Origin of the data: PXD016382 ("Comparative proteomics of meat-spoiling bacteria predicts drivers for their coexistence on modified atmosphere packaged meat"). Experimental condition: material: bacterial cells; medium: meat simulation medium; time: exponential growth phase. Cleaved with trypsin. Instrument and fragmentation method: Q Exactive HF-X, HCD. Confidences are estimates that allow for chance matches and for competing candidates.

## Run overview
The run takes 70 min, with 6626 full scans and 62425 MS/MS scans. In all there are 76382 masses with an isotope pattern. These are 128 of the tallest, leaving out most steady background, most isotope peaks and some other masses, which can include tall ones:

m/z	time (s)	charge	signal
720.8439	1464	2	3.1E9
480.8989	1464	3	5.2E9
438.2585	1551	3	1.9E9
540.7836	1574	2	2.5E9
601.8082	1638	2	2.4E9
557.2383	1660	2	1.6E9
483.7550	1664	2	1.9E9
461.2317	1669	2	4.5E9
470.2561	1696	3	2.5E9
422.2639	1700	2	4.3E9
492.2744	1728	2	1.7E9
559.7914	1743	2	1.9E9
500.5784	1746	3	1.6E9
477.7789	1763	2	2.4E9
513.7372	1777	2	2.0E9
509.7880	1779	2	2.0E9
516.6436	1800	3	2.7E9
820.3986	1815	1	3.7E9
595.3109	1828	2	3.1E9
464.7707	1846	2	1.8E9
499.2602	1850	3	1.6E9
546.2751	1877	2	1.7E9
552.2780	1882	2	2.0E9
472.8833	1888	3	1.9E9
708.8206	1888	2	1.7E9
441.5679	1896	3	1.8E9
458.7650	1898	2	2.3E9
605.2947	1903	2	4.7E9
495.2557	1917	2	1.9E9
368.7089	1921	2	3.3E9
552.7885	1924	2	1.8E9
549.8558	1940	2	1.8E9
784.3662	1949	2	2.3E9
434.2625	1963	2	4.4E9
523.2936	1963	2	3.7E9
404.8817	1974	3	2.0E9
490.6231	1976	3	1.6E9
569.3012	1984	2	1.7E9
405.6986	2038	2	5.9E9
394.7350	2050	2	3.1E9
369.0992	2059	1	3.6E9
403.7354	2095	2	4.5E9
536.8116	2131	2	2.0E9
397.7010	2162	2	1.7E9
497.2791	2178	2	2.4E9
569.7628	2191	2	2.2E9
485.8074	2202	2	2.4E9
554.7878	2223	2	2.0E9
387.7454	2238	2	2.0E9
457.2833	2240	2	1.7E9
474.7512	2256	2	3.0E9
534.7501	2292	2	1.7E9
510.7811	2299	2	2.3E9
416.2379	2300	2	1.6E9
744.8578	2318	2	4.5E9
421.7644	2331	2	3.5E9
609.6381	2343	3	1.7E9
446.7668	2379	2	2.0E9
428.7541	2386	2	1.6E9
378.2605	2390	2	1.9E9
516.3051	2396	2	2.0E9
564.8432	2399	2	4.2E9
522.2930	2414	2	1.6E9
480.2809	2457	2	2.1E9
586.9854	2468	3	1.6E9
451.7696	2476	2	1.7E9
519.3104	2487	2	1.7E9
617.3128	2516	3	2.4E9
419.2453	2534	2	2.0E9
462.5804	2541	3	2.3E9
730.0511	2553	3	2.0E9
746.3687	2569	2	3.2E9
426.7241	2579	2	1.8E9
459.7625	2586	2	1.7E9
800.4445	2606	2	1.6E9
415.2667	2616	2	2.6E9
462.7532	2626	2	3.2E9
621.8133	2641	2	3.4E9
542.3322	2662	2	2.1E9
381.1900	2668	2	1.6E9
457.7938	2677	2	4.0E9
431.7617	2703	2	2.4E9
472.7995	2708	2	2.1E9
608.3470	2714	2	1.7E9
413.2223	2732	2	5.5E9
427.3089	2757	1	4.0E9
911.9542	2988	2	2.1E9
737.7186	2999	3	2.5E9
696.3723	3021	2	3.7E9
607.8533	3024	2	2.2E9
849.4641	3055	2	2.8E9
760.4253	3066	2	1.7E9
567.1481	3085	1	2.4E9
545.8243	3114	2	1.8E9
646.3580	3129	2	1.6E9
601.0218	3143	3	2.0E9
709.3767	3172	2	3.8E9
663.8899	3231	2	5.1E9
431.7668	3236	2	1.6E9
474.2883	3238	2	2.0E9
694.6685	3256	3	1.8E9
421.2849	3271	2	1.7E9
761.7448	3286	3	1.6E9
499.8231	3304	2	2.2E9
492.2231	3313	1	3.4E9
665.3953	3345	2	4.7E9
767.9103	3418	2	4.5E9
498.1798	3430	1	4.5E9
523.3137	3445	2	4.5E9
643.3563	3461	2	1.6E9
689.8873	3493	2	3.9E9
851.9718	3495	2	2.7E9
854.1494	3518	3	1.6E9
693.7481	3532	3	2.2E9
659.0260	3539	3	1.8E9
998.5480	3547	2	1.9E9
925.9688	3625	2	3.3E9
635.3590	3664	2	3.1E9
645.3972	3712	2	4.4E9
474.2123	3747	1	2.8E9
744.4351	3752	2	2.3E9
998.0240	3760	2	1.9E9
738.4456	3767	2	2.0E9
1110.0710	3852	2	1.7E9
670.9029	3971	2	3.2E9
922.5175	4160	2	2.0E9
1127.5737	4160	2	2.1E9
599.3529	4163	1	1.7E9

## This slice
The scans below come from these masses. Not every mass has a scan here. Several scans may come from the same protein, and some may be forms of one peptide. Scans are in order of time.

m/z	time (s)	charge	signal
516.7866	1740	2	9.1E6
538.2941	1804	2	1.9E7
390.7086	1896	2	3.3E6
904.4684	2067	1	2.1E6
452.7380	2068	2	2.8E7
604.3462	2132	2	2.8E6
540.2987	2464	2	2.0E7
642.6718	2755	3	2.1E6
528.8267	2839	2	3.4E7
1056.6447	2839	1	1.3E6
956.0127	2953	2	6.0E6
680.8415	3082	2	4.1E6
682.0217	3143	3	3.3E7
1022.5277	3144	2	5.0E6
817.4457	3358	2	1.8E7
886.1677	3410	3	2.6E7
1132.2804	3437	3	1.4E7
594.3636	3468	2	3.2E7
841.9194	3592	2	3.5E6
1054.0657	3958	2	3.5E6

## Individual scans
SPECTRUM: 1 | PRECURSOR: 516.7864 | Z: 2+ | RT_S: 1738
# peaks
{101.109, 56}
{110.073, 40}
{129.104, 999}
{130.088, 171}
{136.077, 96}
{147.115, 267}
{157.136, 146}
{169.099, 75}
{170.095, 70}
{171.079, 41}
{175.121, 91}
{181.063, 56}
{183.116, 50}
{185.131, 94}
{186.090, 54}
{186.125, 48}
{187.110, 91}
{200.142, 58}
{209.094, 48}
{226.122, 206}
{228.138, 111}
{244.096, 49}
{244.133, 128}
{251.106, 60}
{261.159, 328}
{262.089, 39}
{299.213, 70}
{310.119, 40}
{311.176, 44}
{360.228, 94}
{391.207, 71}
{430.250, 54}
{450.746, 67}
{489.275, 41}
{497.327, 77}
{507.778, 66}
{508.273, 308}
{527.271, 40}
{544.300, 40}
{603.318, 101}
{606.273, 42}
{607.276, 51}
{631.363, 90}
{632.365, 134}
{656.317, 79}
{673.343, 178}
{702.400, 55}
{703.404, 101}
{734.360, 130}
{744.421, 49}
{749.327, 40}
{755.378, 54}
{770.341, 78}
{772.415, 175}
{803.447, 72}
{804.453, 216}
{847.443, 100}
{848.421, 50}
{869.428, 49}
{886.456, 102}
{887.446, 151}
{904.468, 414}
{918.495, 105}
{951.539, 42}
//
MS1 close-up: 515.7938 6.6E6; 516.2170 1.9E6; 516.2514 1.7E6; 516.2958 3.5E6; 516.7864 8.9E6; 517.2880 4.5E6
Peptide call: KGLMNEVNK
ID confidence: secure
From: D-alanine--D-alanyl carrier protein ligase (dltA, A0AAW9K4U0)
What each peak is: [(101.109, "a1"), (129.104, "y1-H2O"), (130.088, "y1-NH3"), (147.115, "y1"), (169.099, "b2-NH3"), (186.125, "b2"), (244.096, "internal NE"), (244.133, "y2-NH3"), (261.159, "y2"), (299.213, "b3"), (360.228, "y3"), (430.250, "b4"), (489.275, "y4"), (507.778, "precursor-H2O++"), (508.273, "precursor-NH3++"), (527.271, "b5-NH3"), (544.300, "b5"), (603.318, "y5"), (656.317, "b6-NH3"), (673.343, "b6"), (734.360, "y6"), (744.421, "a7"), (755.378, "b7-NH3"), (772.415, "b7"), (847.443, "y7"), (869.428, "b8-NH3"), (886.456, "b8"), (887.446, "y8-NH3"), (904.468, "y8")]

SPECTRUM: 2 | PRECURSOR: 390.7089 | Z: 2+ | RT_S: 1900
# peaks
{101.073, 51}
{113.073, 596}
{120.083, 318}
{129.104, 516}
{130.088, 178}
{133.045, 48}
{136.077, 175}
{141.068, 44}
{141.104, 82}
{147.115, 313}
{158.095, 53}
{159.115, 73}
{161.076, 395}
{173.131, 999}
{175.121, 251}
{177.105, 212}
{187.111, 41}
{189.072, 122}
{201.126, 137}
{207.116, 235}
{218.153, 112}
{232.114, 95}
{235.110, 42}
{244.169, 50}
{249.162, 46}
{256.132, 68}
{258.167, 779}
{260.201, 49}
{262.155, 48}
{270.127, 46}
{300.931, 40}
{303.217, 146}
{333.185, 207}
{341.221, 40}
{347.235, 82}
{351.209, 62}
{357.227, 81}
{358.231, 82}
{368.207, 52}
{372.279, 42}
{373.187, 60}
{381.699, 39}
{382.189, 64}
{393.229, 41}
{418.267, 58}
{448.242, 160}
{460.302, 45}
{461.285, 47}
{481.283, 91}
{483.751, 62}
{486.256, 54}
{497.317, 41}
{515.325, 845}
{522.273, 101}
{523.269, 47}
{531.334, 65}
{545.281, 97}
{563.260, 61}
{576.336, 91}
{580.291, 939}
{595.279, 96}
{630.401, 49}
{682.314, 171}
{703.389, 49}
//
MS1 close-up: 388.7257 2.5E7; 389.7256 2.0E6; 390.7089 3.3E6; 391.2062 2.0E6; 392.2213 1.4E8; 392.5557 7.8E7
Peptide call: no confident match

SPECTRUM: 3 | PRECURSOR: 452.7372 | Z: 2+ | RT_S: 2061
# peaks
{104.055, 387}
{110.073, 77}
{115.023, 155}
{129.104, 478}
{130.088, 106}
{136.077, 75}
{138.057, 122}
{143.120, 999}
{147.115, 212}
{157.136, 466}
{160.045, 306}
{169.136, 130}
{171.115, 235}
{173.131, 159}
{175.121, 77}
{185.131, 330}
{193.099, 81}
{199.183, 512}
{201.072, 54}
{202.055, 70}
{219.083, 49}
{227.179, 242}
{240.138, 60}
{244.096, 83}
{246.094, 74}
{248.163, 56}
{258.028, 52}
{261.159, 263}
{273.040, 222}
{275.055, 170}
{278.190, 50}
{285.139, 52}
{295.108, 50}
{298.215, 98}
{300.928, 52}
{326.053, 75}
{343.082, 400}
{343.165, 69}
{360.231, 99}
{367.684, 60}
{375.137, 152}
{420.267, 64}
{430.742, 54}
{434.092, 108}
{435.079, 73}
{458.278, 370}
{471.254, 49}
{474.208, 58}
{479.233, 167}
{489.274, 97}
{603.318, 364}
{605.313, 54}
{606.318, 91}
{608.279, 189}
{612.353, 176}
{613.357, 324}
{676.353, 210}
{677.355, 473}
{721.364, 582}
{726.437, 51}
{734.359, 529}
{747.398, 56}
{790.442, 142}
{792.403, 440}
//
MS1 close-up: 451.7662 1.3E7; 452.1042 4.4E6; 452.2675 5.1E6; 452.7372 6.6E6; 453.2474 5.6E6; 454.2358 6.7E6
Relative to scan 1, the neutral mass is about 128.10 Da lighter. The peaks in common include scan 1's y1, y2, y3, y4, y5 and y6. Moved by the same mass: that scan's b3 to 171.115 (b2 here).
Peptide call: GLMNEVNK
ID confidence: secure
From: D-alanine--D-alanyl carrier protein ligase (dltA, A0AAW9K4U0)
What each peak is: [(104.055, "M immonium"), (129.104, "y1-H2O"), (130.088, "y1-NH3"), (143.120, "a2"), (147.115, "y1"), (171.115, "b2"), (261.159, "y2"), (343.165, "internal NEV"), (360.231, "y3"), (367.684, "y6++"), (375.137, "internal MNE"), (474.208, "internal MNEV"), (489.274, "y4"), (603.318, "y5"), (734.359, "y6")]
Probable co-eluting peptide: LALEC[Carbamidomethyl]ATK (2+, m/z 453.25): b2 185.131, y2 248.163, b3 298.215, y4 479.233, y5 608.279, y6 721.364, y7 792.403

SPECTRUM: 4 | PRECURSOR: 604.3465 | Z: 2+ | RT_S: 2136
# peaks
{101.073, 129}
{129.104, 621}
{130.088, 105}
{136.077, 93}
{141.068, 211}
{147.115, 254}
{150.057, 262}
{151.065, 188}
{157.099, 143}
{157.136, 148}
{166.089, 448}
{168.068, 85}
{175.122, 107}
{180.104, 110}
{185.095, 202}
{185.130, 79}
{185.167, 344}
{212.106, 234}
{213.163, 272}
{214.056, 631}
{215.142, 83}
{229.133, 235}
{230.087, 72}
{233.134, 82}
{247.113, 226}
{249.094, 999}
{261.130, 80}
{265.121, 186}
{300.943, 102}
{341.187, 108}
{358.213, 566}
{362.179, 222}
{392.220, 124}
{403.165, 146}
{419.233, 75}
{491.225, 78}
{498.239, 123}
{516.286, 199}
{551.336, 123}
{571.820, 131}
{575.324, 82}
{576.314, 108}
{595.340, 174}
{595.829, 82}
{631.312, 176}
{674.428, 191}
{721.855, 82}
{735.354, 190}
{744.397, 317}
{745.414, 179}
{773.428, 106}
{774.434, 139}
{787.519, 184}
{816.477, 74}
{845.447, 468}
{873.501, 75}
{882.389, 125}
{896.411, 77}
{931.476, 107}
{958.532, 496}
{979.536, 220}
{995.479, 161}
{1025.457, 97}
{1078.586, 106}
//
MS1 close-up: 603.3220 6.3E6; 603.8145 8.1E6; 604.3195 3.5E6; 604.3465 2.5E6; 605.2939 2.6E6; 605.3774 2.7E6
Peptide call: EYQLTNAIKK
ID confidence: probable
From: D-alanine--D-alanyl carrier protein ligase (dltA, A0AAW9K4U0)
What each peak is: [(130.088, "y1-NH3"), (136.077, "Y immonium"), (147.115, "y1"), (265.121, "a2"), (403.165, "b3-H2O"), (595.340, "precursor-H2O++"), (595.829, "precursor-NH3++"), (674.428, "y6"), (787.519, "y7")]

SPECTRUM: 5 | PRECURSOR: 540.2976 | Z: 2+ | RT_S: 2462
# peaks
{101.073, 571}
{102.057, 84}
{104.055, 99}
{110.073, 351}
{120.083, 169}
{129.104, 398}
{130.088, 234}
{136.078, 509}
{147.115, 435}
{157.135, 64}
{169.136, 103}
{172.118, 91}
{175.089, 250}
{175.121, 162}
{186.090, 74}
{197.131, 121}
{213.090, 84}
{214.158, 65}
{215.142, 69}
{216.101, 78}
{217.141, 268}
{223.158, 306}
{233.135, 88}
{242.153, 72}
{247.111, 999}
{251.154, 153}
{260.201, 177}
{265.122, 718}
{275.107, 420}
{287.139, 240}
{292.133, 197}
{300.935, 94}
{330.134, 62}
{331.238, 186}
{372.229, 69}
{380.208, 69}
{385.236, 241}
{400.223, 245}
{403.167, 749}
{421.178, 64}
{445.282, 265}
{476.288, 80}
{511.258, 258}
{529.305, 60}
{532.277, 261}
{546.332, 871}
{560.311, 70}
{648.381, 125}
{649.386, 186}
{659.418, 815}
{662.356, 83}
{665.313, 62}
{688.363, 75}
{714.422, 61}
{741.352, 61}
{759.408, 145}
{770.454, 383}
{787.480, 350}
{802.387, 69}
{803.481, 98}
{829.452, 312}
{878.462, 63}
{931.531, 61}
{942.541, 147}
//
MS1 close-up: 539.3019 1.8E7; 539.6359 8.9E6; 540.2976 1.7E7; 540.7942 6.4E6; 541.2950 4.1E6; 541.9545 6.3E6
Against scan 4, the neutral mass is about 128.10 Da lighter. Recurring here: scan 4's y1. Moved by the same mass: that scan's y6 to 546.332 (y5 here), y7 to 659.418 (y6 here).
Peptide call: EYQLTNAIK
ID confidence: secure
From: D-alanine--D-alanyl carrier protein ligase (dltA, A0AAW9K4U0)
What each peak is: [(101.073, "Q immonium"), (102.057, "a1"), (129.104, "y1-H2O"), (130.088, "y1-NH3"), (136.078, "Y immonium"), (147.115, "y1"), (186.090, "internal NA"), (197.131, "internal LT-H2O"), (214.158, "internal QL-CO"), (215.142, "internal LT"), (216.101, "internal TN"), (242.153, "internal QL"), (260.201, "y2"), (265.122, "a2"), (275.107, "b2-H2O"), (287.139, "internal TNA"), (292.133, "internal YQ"), (331.238, "y3"), (385.236, "y7-H2O++"), (400.223, "internal LTNA"), (403.167, "b3-H2O"), (421.178, "b3"), (445.282, "y4"), (529.305, "y5-NH3"), (546.332, "y5"), (659.418, "y6"), (770.454, "y7-NH3"), (787.480, "y7"), (802.387, "b7-H2O")]

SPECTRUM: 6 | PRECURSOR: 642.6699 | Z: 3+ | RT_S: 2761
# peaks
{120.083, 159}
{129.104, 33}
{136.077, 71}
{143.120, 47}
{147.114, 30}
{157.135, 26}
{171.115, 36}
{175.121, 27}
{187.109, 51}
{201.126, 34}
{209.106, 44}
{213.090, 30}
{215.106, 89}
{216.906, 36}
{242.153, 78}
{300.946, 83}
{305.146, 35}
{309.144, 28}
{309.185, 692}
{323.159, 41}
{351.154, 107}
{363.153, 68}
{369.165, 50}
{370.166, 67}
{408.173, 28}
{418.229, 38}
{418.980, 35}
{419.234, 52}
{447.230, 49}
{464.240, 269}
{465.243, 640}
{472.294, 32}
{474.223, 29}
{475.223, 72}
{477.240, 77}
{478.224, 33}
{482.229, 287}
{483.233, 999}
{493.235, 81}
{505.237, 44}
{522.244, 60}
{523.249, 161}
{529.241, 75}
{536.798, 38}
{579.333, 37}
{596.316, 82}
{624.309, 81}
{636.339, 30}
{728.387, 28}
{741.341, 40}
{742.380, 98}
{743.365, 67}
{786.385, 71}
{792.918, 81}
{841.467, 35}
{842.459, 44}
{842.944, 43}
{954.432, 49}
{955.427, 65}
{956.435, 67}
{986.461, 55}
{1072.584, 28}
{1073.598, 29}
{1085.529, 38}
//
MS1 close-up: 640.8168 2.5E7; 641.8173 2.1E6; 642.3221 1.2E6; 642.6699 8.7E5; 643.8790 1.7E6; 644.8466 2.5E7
Peptide call: AHSLVAYVVAEPHEFEK
ID confidence: uncertain
From: D-alanine--D-alanyl carrier protein ligase (dltA, A0AAW9K4U0), if the peptide is right
What each peak is: [(120.083, "F immonium"), (129.104, "y1-H2O"), (136.077, "Y immonium"), (147.114, "y1"), (209.106, "b2"), (579.333, "b6"), (786.385, "y6"), (841.467, "b8"), (986.461, "y8"), (1085.529, "y9")]

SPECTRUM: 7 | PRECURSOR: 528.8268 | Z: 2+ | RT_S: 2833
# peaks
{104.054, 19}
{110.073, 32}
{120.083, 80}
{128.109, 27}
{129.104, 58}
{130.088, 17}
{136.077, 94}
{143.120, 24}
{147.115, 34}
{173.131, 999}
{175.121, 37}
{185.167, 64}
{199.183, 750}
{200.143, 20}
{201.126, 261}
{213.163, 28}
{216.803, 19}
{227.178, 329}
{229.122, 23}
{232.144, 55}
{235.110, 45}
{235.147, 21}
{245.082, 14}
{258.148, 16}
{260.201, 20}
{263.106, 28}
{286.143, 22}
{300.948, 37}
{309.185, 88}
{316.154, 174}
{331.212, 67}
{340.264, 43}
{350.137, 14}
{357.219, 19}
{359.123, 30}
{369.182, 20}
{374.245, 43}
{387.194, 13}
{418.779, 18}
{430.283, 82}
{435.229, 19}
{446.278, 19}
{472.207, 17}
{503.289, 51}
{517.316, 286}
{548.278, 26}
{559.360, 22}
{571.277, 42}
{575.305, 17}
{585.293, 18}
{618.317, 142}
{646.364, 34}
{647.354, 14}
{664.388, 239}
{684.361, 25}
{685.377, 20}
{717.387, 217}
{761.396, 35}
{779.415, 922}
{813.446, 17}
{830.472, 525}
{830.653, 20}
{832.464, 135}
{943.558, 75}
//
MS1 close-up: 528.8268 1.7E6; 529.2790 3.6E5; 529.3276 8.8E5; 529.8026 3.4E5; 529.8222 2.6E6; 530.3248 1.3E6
Peptide call: IILVDENLK
ID confidence: secure
From: D-alanine--D-alanyl carrier protein ligase (dltA, A0AAW9K4U0)
What each peak is: [(129.104, "y1-H2O"), (130.088, "y1-NH3"), (147.115, "y1"), (185.167, "internal LV-CO"), (199.183, "a2"), (213.163, "internal LV"), (227.178, "b2"), (245.082, "internal DE"), (260.201, "y2"), (340.264, "b3"), (357.219, "y3-NH3"), (359.123, "internal DEN"), (374.245, "y3"), (472.207, "internal DENL"), (503.289, "y4"), (618.317, "y5"), (717.387, "y6"), (813.446, "y7-NH3"), (830.472, "y7"), (943.558, "y8")]

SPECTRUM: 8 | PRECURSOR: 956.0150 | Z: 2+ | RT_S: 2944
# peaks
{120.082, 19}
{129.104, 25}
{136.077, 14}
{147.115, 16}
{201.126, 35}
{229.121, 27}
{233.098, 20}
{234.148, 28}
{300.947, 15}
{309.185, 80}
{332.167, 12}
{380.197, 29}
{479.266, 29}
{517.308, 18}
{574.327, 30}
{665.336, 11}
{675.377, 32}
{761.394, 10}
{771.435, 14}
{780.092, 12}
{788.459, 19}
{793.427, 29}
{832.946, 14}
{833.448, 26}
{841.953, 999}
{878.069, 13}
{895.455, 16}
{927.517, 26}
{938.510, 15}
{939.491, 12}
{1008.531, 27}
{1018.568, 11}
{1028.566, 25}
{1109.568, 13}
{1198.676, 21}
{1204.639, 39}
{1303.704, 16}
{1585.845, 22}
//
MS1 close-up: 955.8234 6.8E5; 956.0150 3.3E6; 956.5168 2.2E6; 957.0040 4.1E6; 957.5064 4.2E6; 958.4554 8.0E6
Peptide call: EVPPGQVGEMVITGPSVSK
ID confidence: secure
From: D-alanine--D-alanyl carrier protein ligase (dltA, A0AAW9K4U0)
What each peak is: [(129.104, "y1-H2O"), (147.115, "y1"), (201.126, "a2"), (229.121, "b2"), (234.148, "y2"), (380.197, "internal PPGQ"), (479.266, "internal PPGQV"), (517.308, "y5"), (574.327, "y6"), (675.377, "y7"), (771.435, "y8-NH3"), (788.459, "y8"), (793.427, "y16++"), (832.946, "y17-H2O++"), (833.448, "y17-NH3++"), (841.953, "y17++"), (1018.568, "y10"), (1204.639, "y12"), (1303.704, "y13"), (1585.845, "y16")]

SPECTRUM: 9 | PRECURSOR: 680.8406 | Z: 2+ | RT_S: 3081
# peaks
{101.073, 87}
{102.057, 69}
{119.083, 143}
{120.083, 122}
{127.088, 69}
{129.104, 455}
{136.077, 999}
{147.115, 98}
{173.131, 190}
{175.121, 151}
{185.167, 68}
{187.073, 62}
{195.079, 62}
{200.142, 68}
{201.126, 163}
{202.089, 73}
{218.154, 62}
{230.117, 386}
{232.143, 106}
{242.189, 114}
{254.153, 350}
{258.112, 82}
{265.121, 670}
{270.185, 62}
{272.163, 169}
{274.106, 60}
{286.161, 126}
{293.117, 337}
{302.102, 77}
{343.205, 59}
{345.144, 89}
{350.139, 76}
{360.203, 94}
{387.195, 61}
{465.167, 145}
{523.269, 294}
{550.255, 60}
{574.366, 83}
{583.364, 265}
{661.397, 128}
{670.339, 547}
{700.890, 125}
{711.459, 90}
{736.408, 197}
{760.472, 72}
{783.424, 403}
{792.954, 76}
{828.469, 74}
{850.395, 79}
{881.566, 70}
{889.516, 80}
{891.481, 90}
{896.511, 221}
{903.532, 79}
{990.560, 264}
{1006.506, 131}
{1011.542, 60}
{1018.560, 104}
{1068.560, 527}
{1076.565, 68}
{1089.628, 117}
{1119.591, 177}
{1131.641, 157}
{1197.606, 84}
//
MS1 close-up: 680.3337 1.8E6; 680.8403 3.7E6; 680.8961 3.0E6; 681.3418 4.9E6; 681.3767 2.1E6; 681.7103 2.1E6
Peptide call: YEGDLLFYQGR
ID confidence: secure
From: D-alanine--D-alanyl carrier protein ligase (dltA, A0AAW9K4U0)
What each peak is: [(101.073, "Q immonium"), (102.057, "E immonium"), (120.083, "F immonium"), (136.077, "Y immonium"), (175.121, "y1"), (187.073, "internal EG"), (232.143, "y2"), (265.121, "a2"), (293.117, "b2"), (302.102, "internal EGD"), (350.139, "b3"), (360.203, "y3"), (465.167, "b4"), (523.269, "y4"), (670.339, "y5"), (783.424, "y6"), (896.511, "y7"), (1011.542, "y8"), (1068.560, "y9"), (1197.606, "y10")]

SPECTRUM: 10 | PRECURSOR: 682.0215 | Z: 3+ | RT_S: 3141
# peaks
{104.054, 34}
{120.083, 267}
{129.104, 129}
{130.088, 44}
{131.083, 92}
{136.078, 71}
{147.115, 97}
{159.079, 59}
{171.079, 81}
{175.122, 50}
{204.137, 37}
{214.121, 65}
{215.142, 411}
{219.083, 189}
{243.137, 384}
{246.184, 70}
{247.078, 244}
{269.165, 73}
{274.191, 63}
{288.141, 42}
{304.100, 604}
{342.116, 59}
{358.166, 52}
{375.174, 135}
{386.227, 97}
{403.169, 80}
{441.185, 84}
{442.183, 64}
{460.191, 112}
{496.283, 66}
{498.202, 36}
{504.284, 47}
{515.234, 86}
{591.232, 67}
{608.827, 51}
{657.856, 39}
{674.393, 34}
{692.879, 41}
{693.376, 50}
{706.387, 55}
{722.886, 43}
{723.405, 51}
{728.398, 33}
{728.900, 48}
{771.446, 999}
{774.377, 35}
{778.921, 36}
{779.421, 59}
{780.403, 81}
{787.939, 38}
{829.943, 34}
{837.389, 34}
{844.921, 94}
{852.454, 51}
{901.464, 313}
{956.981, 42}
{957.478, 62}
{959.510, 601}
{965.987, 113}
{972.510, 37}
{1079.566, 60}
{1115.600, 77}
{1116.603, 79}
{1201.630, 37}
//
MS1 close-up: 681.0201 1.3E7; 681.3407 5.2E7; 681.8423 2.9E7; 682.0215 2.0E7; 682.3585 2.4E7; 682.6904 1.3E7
Peptide call: IELEDIDHNIEQVSYVK
ID confidence: secure
From: D-alanine--D-alanyl carrier protein ligase (dltA, A0AAW9K4U0)
What each peak is: [(129.104, "y1-H2O"), (130.088, "y1-NH3"), (136.078, "Y immonium"), (147.115, "y1"), (215.142, "a2"), (243.137, "b2"), (246.184, "y2"), (358.166, "internal LED"), (496.283, "y4"), (608.827, "y10++"), (706.387, "y6-NH3"), (722.886, "y12++"), (780.403, "y13++"), (844.921, "y14++"), (852.454, "y7"), (901.464, "y15++"), (956.981, "y16-H2O++"), (957.478, "y16-NH3++"), (965.987, "y16++")]

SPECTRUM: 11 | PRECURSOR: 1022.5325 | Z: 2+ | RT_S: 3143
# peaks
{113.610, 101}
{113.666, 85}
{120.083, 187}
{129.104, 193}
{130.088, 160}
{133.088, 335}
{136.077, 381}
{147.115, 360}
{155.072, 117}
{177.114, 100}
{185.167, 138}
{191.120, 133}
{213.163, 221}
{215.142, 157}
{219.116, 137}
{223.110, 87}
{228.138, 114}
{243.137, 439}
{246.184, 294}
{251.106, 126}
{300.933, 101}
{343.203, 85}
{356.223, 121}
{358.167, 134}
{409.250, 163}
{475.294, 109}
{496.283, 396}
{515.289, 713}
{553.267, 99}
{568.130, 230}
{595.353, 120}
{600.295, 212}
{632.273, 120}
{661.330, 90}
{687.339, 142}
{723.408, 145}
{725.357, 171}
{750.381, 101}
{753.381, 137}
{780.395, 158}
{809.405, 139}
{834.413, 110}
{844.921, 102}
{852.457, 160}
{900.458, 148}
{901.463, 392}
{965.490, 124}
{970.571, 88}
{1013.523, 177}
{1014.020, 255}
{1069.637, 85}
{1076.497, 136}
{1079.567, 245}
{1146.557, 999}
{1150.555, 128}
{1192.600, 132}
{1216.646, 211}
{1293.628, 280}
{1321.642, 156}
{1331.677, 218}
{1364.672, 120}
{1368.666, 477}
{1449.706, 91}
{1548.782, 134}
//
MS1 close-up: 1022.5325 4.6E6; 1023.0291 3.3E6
Same neutral mass as scan 10, in a different charge state and at about the same time. Shared peaks include scan 10's b2, y1, y2, y4, y7, y13++, y14++ and y15++.
Peptide call: IELEDIDHNIEQVSYVK
ID confidence: secure
From: D-alanine--D-alanyl carrier protein ligase (dltA, A0AAW9K4U0)
What each peak is: [(129.104, "y1-H2O"), (130.088, "y1-NH3"), (136.077, "Y immonium"), (147.115, "y1"), (215.142, "a2"), (223.110, "internal SY-CO"), (228.138, "internal NI"), (243.137, "b2"), (246.184, "y2"), (251.106, "internal SY"), (356.223, "b3"), (358.167, "internal LED"), (409.250, "y3"), (496.283, "y4"), (595.353, "y5"), (600.295, "b5"), (661.330, "b11++"), (723.408, "y6"), (725.357, "b12++"), (780.395, "y13++"), (809.405, "b14-H2O++"), (844.921, "y14++"), (852.457, "y7"), (901.463, "y15++"), (1013.523, "precursor-H2O++"), (1014.020, "precursor-NH3++"), (1192.600, "b10"), (1216.646, "y10"), (1321.642, "b11"), (1331.677, "y11"), (1449.706, "b12"), (1548.782, "b13")]

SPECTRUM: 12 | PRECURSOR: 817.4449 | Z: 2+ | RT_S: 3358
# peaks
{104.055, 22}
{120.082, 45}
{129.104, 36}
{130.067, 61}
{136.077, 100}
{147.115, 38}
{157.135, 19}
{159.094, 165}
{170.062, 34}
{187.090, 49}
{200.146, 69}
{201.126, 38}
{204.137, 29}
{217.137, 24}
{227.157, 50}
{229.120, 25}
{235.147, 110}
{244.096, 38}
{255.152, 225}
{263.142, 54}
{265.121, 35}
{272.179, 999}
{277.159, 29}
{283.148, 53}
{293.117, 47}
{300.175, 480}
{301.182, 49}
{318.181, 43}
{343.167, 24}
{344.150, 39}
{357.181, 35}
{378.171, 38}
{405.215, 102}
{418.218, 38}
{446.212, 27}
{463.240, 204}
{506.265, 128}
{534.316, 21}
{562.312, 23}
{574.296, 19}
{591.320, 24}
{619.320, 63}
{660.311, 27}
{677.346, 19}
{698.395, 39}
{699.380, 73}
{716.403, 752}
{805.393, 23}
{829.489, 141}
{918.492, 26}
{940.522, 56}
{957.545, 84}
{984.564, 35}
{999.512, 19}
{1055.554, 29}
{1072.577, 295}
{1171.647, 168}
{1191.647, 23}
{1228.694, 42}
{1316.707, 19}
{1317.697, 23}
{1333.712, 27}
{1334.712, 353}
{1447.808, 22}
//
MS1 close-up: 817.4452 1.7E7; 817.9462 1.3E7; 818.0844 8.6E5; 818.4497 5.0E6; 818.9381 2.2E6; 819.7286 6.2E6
Peptide call: WIYVDQLPLTSNGK
ID confidence: secure
From: D-alanine--D-alanyl carrier protein ligase (dltA, A0AAW9K4U0)
What each peak is: [(129.104, "y1-H2O"), (136.077, "Y immonium"), (147.115, "y1"), (159.094, "W immonium"), (204.137, "y2"), (235.147, "internal YV-CO"), (244.096, "internal DQ"), (263.142, "internal YV"), (272.179, "a2"), (277.159, "internal IY"), (300.175, "b2"), (318.181, "y3"), (343.167, "internal VDQ"), (357.181, "internal DQL"), (378.171, "internal YVD"), (405.215, "y4"), (463.240, "b3"), (506.265, "y5"), (534.316, "a4"), (562.312, "b4"), (698.395, "y7-H2O"), (699.380, "y7-NH3"), (716.403, "y7"), (805.393, "b6"), (829.489, "y8"), (918.492, "b7"), (940.522, "y9-NH3"), (957.545, "y9"), (1055.554, "y10-NH3"), (1072.577, "y10"), (1171.647, "y11"), (1316.707, "b11"), (1317.697, "y12-NH3"), (1334.712, "y12"), (1447.808, "y13")]

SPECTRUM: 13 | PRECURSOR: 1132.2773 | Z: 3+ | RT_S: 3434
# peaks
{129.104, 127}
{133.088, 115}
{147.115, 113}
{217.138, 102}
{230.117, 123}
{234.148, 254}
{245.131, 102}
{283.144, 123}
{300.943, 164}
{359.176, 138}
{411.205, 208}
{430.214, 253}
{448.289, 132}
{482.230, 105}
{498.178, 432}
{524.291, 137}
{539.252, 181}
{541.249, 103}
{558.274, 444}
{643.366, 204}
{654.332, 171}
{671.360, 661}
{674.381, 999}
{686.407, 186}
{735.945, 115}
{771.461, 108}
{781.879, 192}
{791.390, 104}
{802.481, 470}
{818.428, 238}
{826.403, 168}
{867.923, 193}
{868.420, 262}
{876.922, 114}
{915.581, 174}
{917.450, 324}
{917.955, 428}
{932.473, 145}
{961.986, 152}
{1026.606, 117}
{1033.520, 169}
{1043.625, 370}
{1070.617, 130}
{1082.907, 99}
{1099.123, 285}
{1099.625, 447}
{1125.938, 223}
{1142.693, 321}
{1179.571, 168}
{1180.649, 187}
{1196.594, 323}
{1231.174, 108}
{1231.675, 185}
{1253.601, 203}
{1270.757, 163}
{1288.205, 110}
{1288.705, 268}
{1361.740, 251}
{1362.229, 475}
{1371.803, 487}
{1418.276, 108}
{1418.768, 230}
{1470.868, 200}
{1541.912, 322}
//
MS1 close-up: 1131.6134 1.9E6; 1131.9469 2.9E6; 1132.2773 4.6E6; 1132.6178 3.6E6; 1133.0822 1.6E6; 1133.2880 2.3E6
Peptide call: FPNAQIFNTYGPTEATVAVTQVQIKPETLSK isolated at M+2
ID confidence: probable
Alternative assignments: PFNAQIFNTYGPTEATVAVTQVQIKPETLSK isolated at M+2 [outside chance]
The order of two neighbouring residues is in doubt.
From: D-alanine--D-alanyl carrier protein ligase (dltA, A0AAW9K4U0)
What each peak is, taking the likeliest candidate: [(129.104, "y1-H2O"), (147.115, "y1"), (217.138, "a2"), (230.117, "internal TQ"), (234.148, "y2"), (245.131, "b2"), (283.144, "internal PNA"), (359.176, "b3"), (411.205, "internal PNAQ"), (430.214, "b4"), (448.289, "y4"), (524.291, "internal PNAQI"), (541.249, "b5-NH3"), (558.274, "b5"), (643.366, "a6"), (654.332, "b6-NH3"), (671.360, "b6"), (674.381, "y6"), (686.407, "y12++"), (735.945, "y13++"), (771.461, "y14++"), (802.481, "y7"), (818.428, "b7"), (932.473, "b8"), (1026.606, "y9-NH3"), (1033.520, "b9"), (1043.625, "y9"), (1070.617, "y20++"), (1099.123, "y21++"), (1099.625, "y21++ isotope"), (1125.938, "precursor-NH3+++"), (1142.693, "y10"), (1179.571, "b10-NH3"), (1180.649, "y22++"), (1196.594, "b10"), (1231.174, "y23++"), (1231.675, "y23++ isotope"), (1253.601, "b11"), (1270.757, "y11"), (1288.205, "y24++"), (1288.705, "y24++ isotope"), (1361.740, "y25++"), (1371.803, "y12"), (1418.276, "y26++"), (1418.768, "y26++ isotope"), (1470.868, "y13"), (1541.912, "y14")]

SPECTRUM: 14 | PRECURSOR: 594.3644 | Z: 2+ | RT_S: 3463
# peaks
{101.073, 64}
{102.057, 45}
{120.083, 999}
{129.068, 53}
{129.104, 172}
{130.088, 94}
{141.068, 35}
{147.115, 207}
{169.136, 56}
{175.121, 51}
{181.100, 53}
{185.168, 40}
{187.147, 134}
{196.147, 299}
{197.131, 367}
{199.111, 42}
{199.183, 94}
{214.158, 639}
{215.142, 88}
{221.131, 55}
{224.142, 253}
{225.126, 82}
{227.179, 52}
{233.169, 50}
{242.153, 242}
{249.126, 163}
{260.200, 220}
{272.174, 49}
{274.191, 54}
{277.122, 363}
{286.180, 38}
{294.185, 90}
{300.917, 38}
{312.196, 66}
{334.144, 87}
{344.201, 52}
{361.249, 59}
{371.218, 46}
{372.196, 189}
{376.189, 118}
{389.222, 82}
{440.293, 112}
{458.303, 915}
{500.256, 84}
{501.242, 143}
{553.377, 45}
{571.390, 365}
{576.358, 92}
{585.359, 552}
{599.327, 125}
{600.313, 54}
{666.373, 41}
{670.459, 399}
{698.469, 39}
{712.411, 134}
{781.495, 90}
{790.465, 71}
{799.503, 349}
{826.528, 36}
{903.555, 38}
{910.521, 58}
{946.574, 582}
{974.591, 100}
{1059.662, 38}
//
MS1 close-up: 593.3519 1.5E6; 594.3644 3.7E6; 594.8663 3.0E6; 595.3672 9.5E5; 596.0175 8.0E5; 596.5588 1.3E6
Peptide call: QLFEVLPTLK
ID confidence: secure
From: D-alanine--D-alanyl carrier protein ligase (dltA, A0AAW9K4U0)
What each peak is: [(101.073, "a1"), (102.057, "E immonium"), (120.083, "F immonium"), (129.104, "y1-H2O"), (130.088, "y1-NH3"), (147.115, "y1"), (181.100, "internal PT-H2O"), (199.111, "internal PT"), (214.158, "a2"), (224.142, "b2-H2O"), (225.126, "b2-NH3"), (242.153, "b2"), (249.126, "internal FE-CO"), (260.200, "y2"), (277.122, "internal FE"), (294.185, "internal LPT-H2O"), (312.196, "internal LPT"), (361.249, "y3"), (372.196, "b3-NH3"), (376.189, "internal FEV"), (389.222, "b3"), (440.293, "y4-H2O"), (458.303, "y4"), (500.256, "b4-H2O"), (501.242, "b4-NH3"), (553.377, "y5-H2O"), (571.390, "y5"), (585.359, "precursor-H2O++"), (599.327, "b5-H2O"), (600.313, "b5-NH3"), (670.459, "y6"), (712.411, "b6-H2O"), (781.495, "y7-H2O"), (799.503, "y7"), (910.521, "b8-H2O"), (946.574, "y8"), (1059.662, "y9")]
Probable co-eluting peptide: TIALFINQIR (2+, m/z 594.87): y1 175.121, b2 215.142, b3 286.180, y6 790.465, y7 903.555, y8 974.591

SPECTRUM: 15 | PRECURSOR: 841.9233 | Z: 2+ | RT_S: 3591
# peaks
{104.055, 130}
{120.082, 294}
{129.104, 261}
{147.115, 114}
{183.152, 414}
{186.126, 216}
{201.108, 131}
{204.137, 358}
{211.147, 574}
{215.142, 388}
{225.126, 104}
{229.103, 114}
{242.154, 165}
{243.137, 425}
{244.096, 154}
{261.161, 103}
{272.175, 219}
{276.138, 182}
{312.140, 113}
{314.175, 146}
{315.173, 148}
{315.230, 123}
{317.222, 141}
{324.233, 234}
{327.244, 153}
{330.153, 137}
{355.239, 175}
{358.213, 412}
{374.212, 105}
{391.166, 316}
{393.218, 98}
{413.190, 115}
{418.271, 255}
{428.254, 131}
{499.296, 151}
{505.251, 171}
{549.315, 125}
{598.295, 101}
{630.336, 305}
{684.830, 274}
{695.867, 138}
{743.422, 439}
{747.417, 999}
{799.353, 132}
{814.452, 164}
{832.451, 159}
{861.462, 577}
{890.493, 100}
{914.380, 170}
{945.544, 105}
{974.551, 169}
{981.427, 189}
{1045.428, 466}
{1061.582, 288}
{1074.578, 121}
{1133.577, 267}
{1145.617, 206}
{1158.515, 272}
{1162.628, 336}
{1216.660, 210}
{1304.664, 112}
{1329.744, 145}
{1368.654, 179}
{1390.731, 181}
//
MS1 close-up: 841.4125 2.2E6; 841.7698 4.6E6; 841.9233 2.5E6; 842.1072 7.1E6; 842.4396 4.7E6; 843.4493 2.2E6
Peptide call: ELAPLIMDYMM[Oxidation]PNK isolated at M+1
ID confidence: probable
From: D-alanine--D-alanyl carrier protein ligase (dltA, A0AAW9K4U0)
What each peak is: [(104.055, "M immonium"), (129.104, "y1-H2O"), (147.115, "y1"), (215.142, "a2"), (225.126, "b2-H2O"), (243.137, "b2"), (261.161, "y2"), (314.175, "b3"), (324.233, "internal PLI"), (358.213, "y3"), (393.218, "b4-H2O"), (505.251, "y4"), (684.830, "y11++"), (799.353, "y6"), (914.380, "y7"), (981.427, "y8-CH4SO"), (1045.428, "y8"), (1158.515, "y9"), (1304.664, "y11-CH4SO"), (1368.654, "y11")]

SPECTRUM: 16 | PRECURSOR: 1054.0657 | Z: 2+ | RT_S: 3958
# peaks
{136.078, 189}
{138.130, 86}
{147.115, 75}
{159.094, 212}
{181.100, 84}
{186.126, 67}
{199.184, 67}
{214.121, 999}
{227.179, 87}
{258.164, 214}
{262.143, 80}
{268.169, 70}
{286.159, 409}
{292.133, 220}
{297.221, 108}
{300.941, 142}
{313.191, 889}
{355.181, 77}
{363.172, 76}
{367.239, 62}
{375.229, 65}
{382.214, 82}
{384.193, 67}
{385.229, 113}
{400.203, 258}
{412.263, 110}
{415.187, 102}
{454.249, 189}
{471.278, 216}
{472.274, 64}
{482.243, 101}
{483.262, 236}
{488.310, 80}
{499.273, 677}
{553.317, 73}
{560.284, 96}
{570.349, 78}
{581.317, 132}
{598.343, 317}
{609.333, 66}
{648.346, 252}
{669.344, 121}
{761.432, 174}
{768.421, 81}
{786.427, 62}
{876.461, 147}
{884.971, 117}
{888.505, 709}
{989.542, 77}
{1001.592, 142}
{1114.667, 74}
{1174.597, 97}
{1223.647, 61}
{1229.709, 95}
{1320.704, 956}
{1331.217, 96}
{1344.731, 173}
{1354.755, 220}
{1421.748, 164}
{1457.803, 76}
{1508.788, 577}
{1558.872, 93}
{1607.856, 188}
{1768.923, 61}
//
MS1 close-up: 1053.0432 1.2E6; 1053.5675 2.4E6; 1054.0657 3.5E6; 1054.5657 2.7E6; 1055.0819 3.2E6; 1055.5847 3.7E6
Peptide call: VNVWVSTPSFIDIC[Carbamidomethyl]LLDK isolated at M+1
ID confidence: secure
From: D-alanine--D-alanyl carrier protein ligase (dltA, A0AAW9K4U0)
What each peak is: [(147.115, "y1"), (159.094, "W immonium"), (186.126, "a2"), (199.184, "internal LL-CO"), (214.121, "b2"), (227.179, "internal LL"), (258.164, "internal VW-CO"), (262.143, "y2"), (286.159, "internal VW"), (313.191, "b3"), (375.229, "y3"), (385.229, "internal VWV"), (400.203, "internal NVW"), (471.278, "a4"), (482.243, "b4-NH3"), (488.310, "y4"), (499.273, "b4"), (570.349, "a5"), (581.317, "b5-NH3"), (598.343, "b5"), (648.346, "y5"), (761.432, "y6"), (768.421, "b7-H2O"), (786.427, "b7"), (876.461, "y7"), (989.542, "y8"), (1223.647, "y10"), (1320.704, "y11"), (1421.748, "y12"), (1508.788, "y13"), (1607.856, "y14")]

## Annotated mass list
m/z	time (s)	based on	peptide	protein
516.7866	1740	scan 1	KGLMNEVNK	dltA
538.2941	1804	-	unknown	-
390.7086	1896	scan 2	unknown	-
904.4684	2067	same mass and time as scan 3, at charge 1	GLMNEVNK	dltA
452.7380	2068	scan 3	GLMNEVNK	dltA
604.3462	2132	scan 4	EYQLTNAIKK	dltA
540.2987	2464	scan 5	EYQLTNAIK	dltA
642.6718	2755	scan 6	AHSLVAYVVAEPHEFEK (only a guess)	dltA, if the peptide is right
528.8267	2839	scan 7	IILVDENLK	dltA
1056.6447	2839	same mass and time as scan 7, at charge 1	IILVDENLK	dltA
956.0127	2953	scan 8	EVPPGQVGEMVITGPSVSK	dltA
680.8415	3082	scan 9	YEGDLLFYQGR	dltA
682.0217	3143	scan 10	IELEDIDHNIEQVSYVK	dltA
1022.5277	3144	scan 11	IELEDIDHNIEQVSYVK	dltA
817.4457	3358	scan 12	WIYVDQLPLTSNGK	dltA
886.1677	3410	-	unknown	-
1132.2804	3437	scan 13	FPNAQIFNTYGPTEATVAVTQVQIKPETLSK isolated at M+2	dltA
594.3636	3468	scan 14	QLFEVLPTLK	dltA
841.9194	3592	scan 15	ELAPLIMDYMM[Oxidation]PNK isolated at M+1	dltA
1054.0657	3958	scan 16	VNVWVSTPSFIDIC[Carbamidomethyl]LLDK isolated at M+1	dltA

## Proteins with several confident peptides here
- Scans 1, 3, 4, 5, 7, 8, 9, 10, 11, 12, 13, 14, 15 and 16: 13 peptides of D-alanine--D-alanyl carrier protein ligase (dltA, A0AAW9K4U0). These scans cover residues 229-256, 288-318, 333-360, 390-400, 412-428, 458-495 and 499-507 of its 507 residues. Scan 6 may belong here too.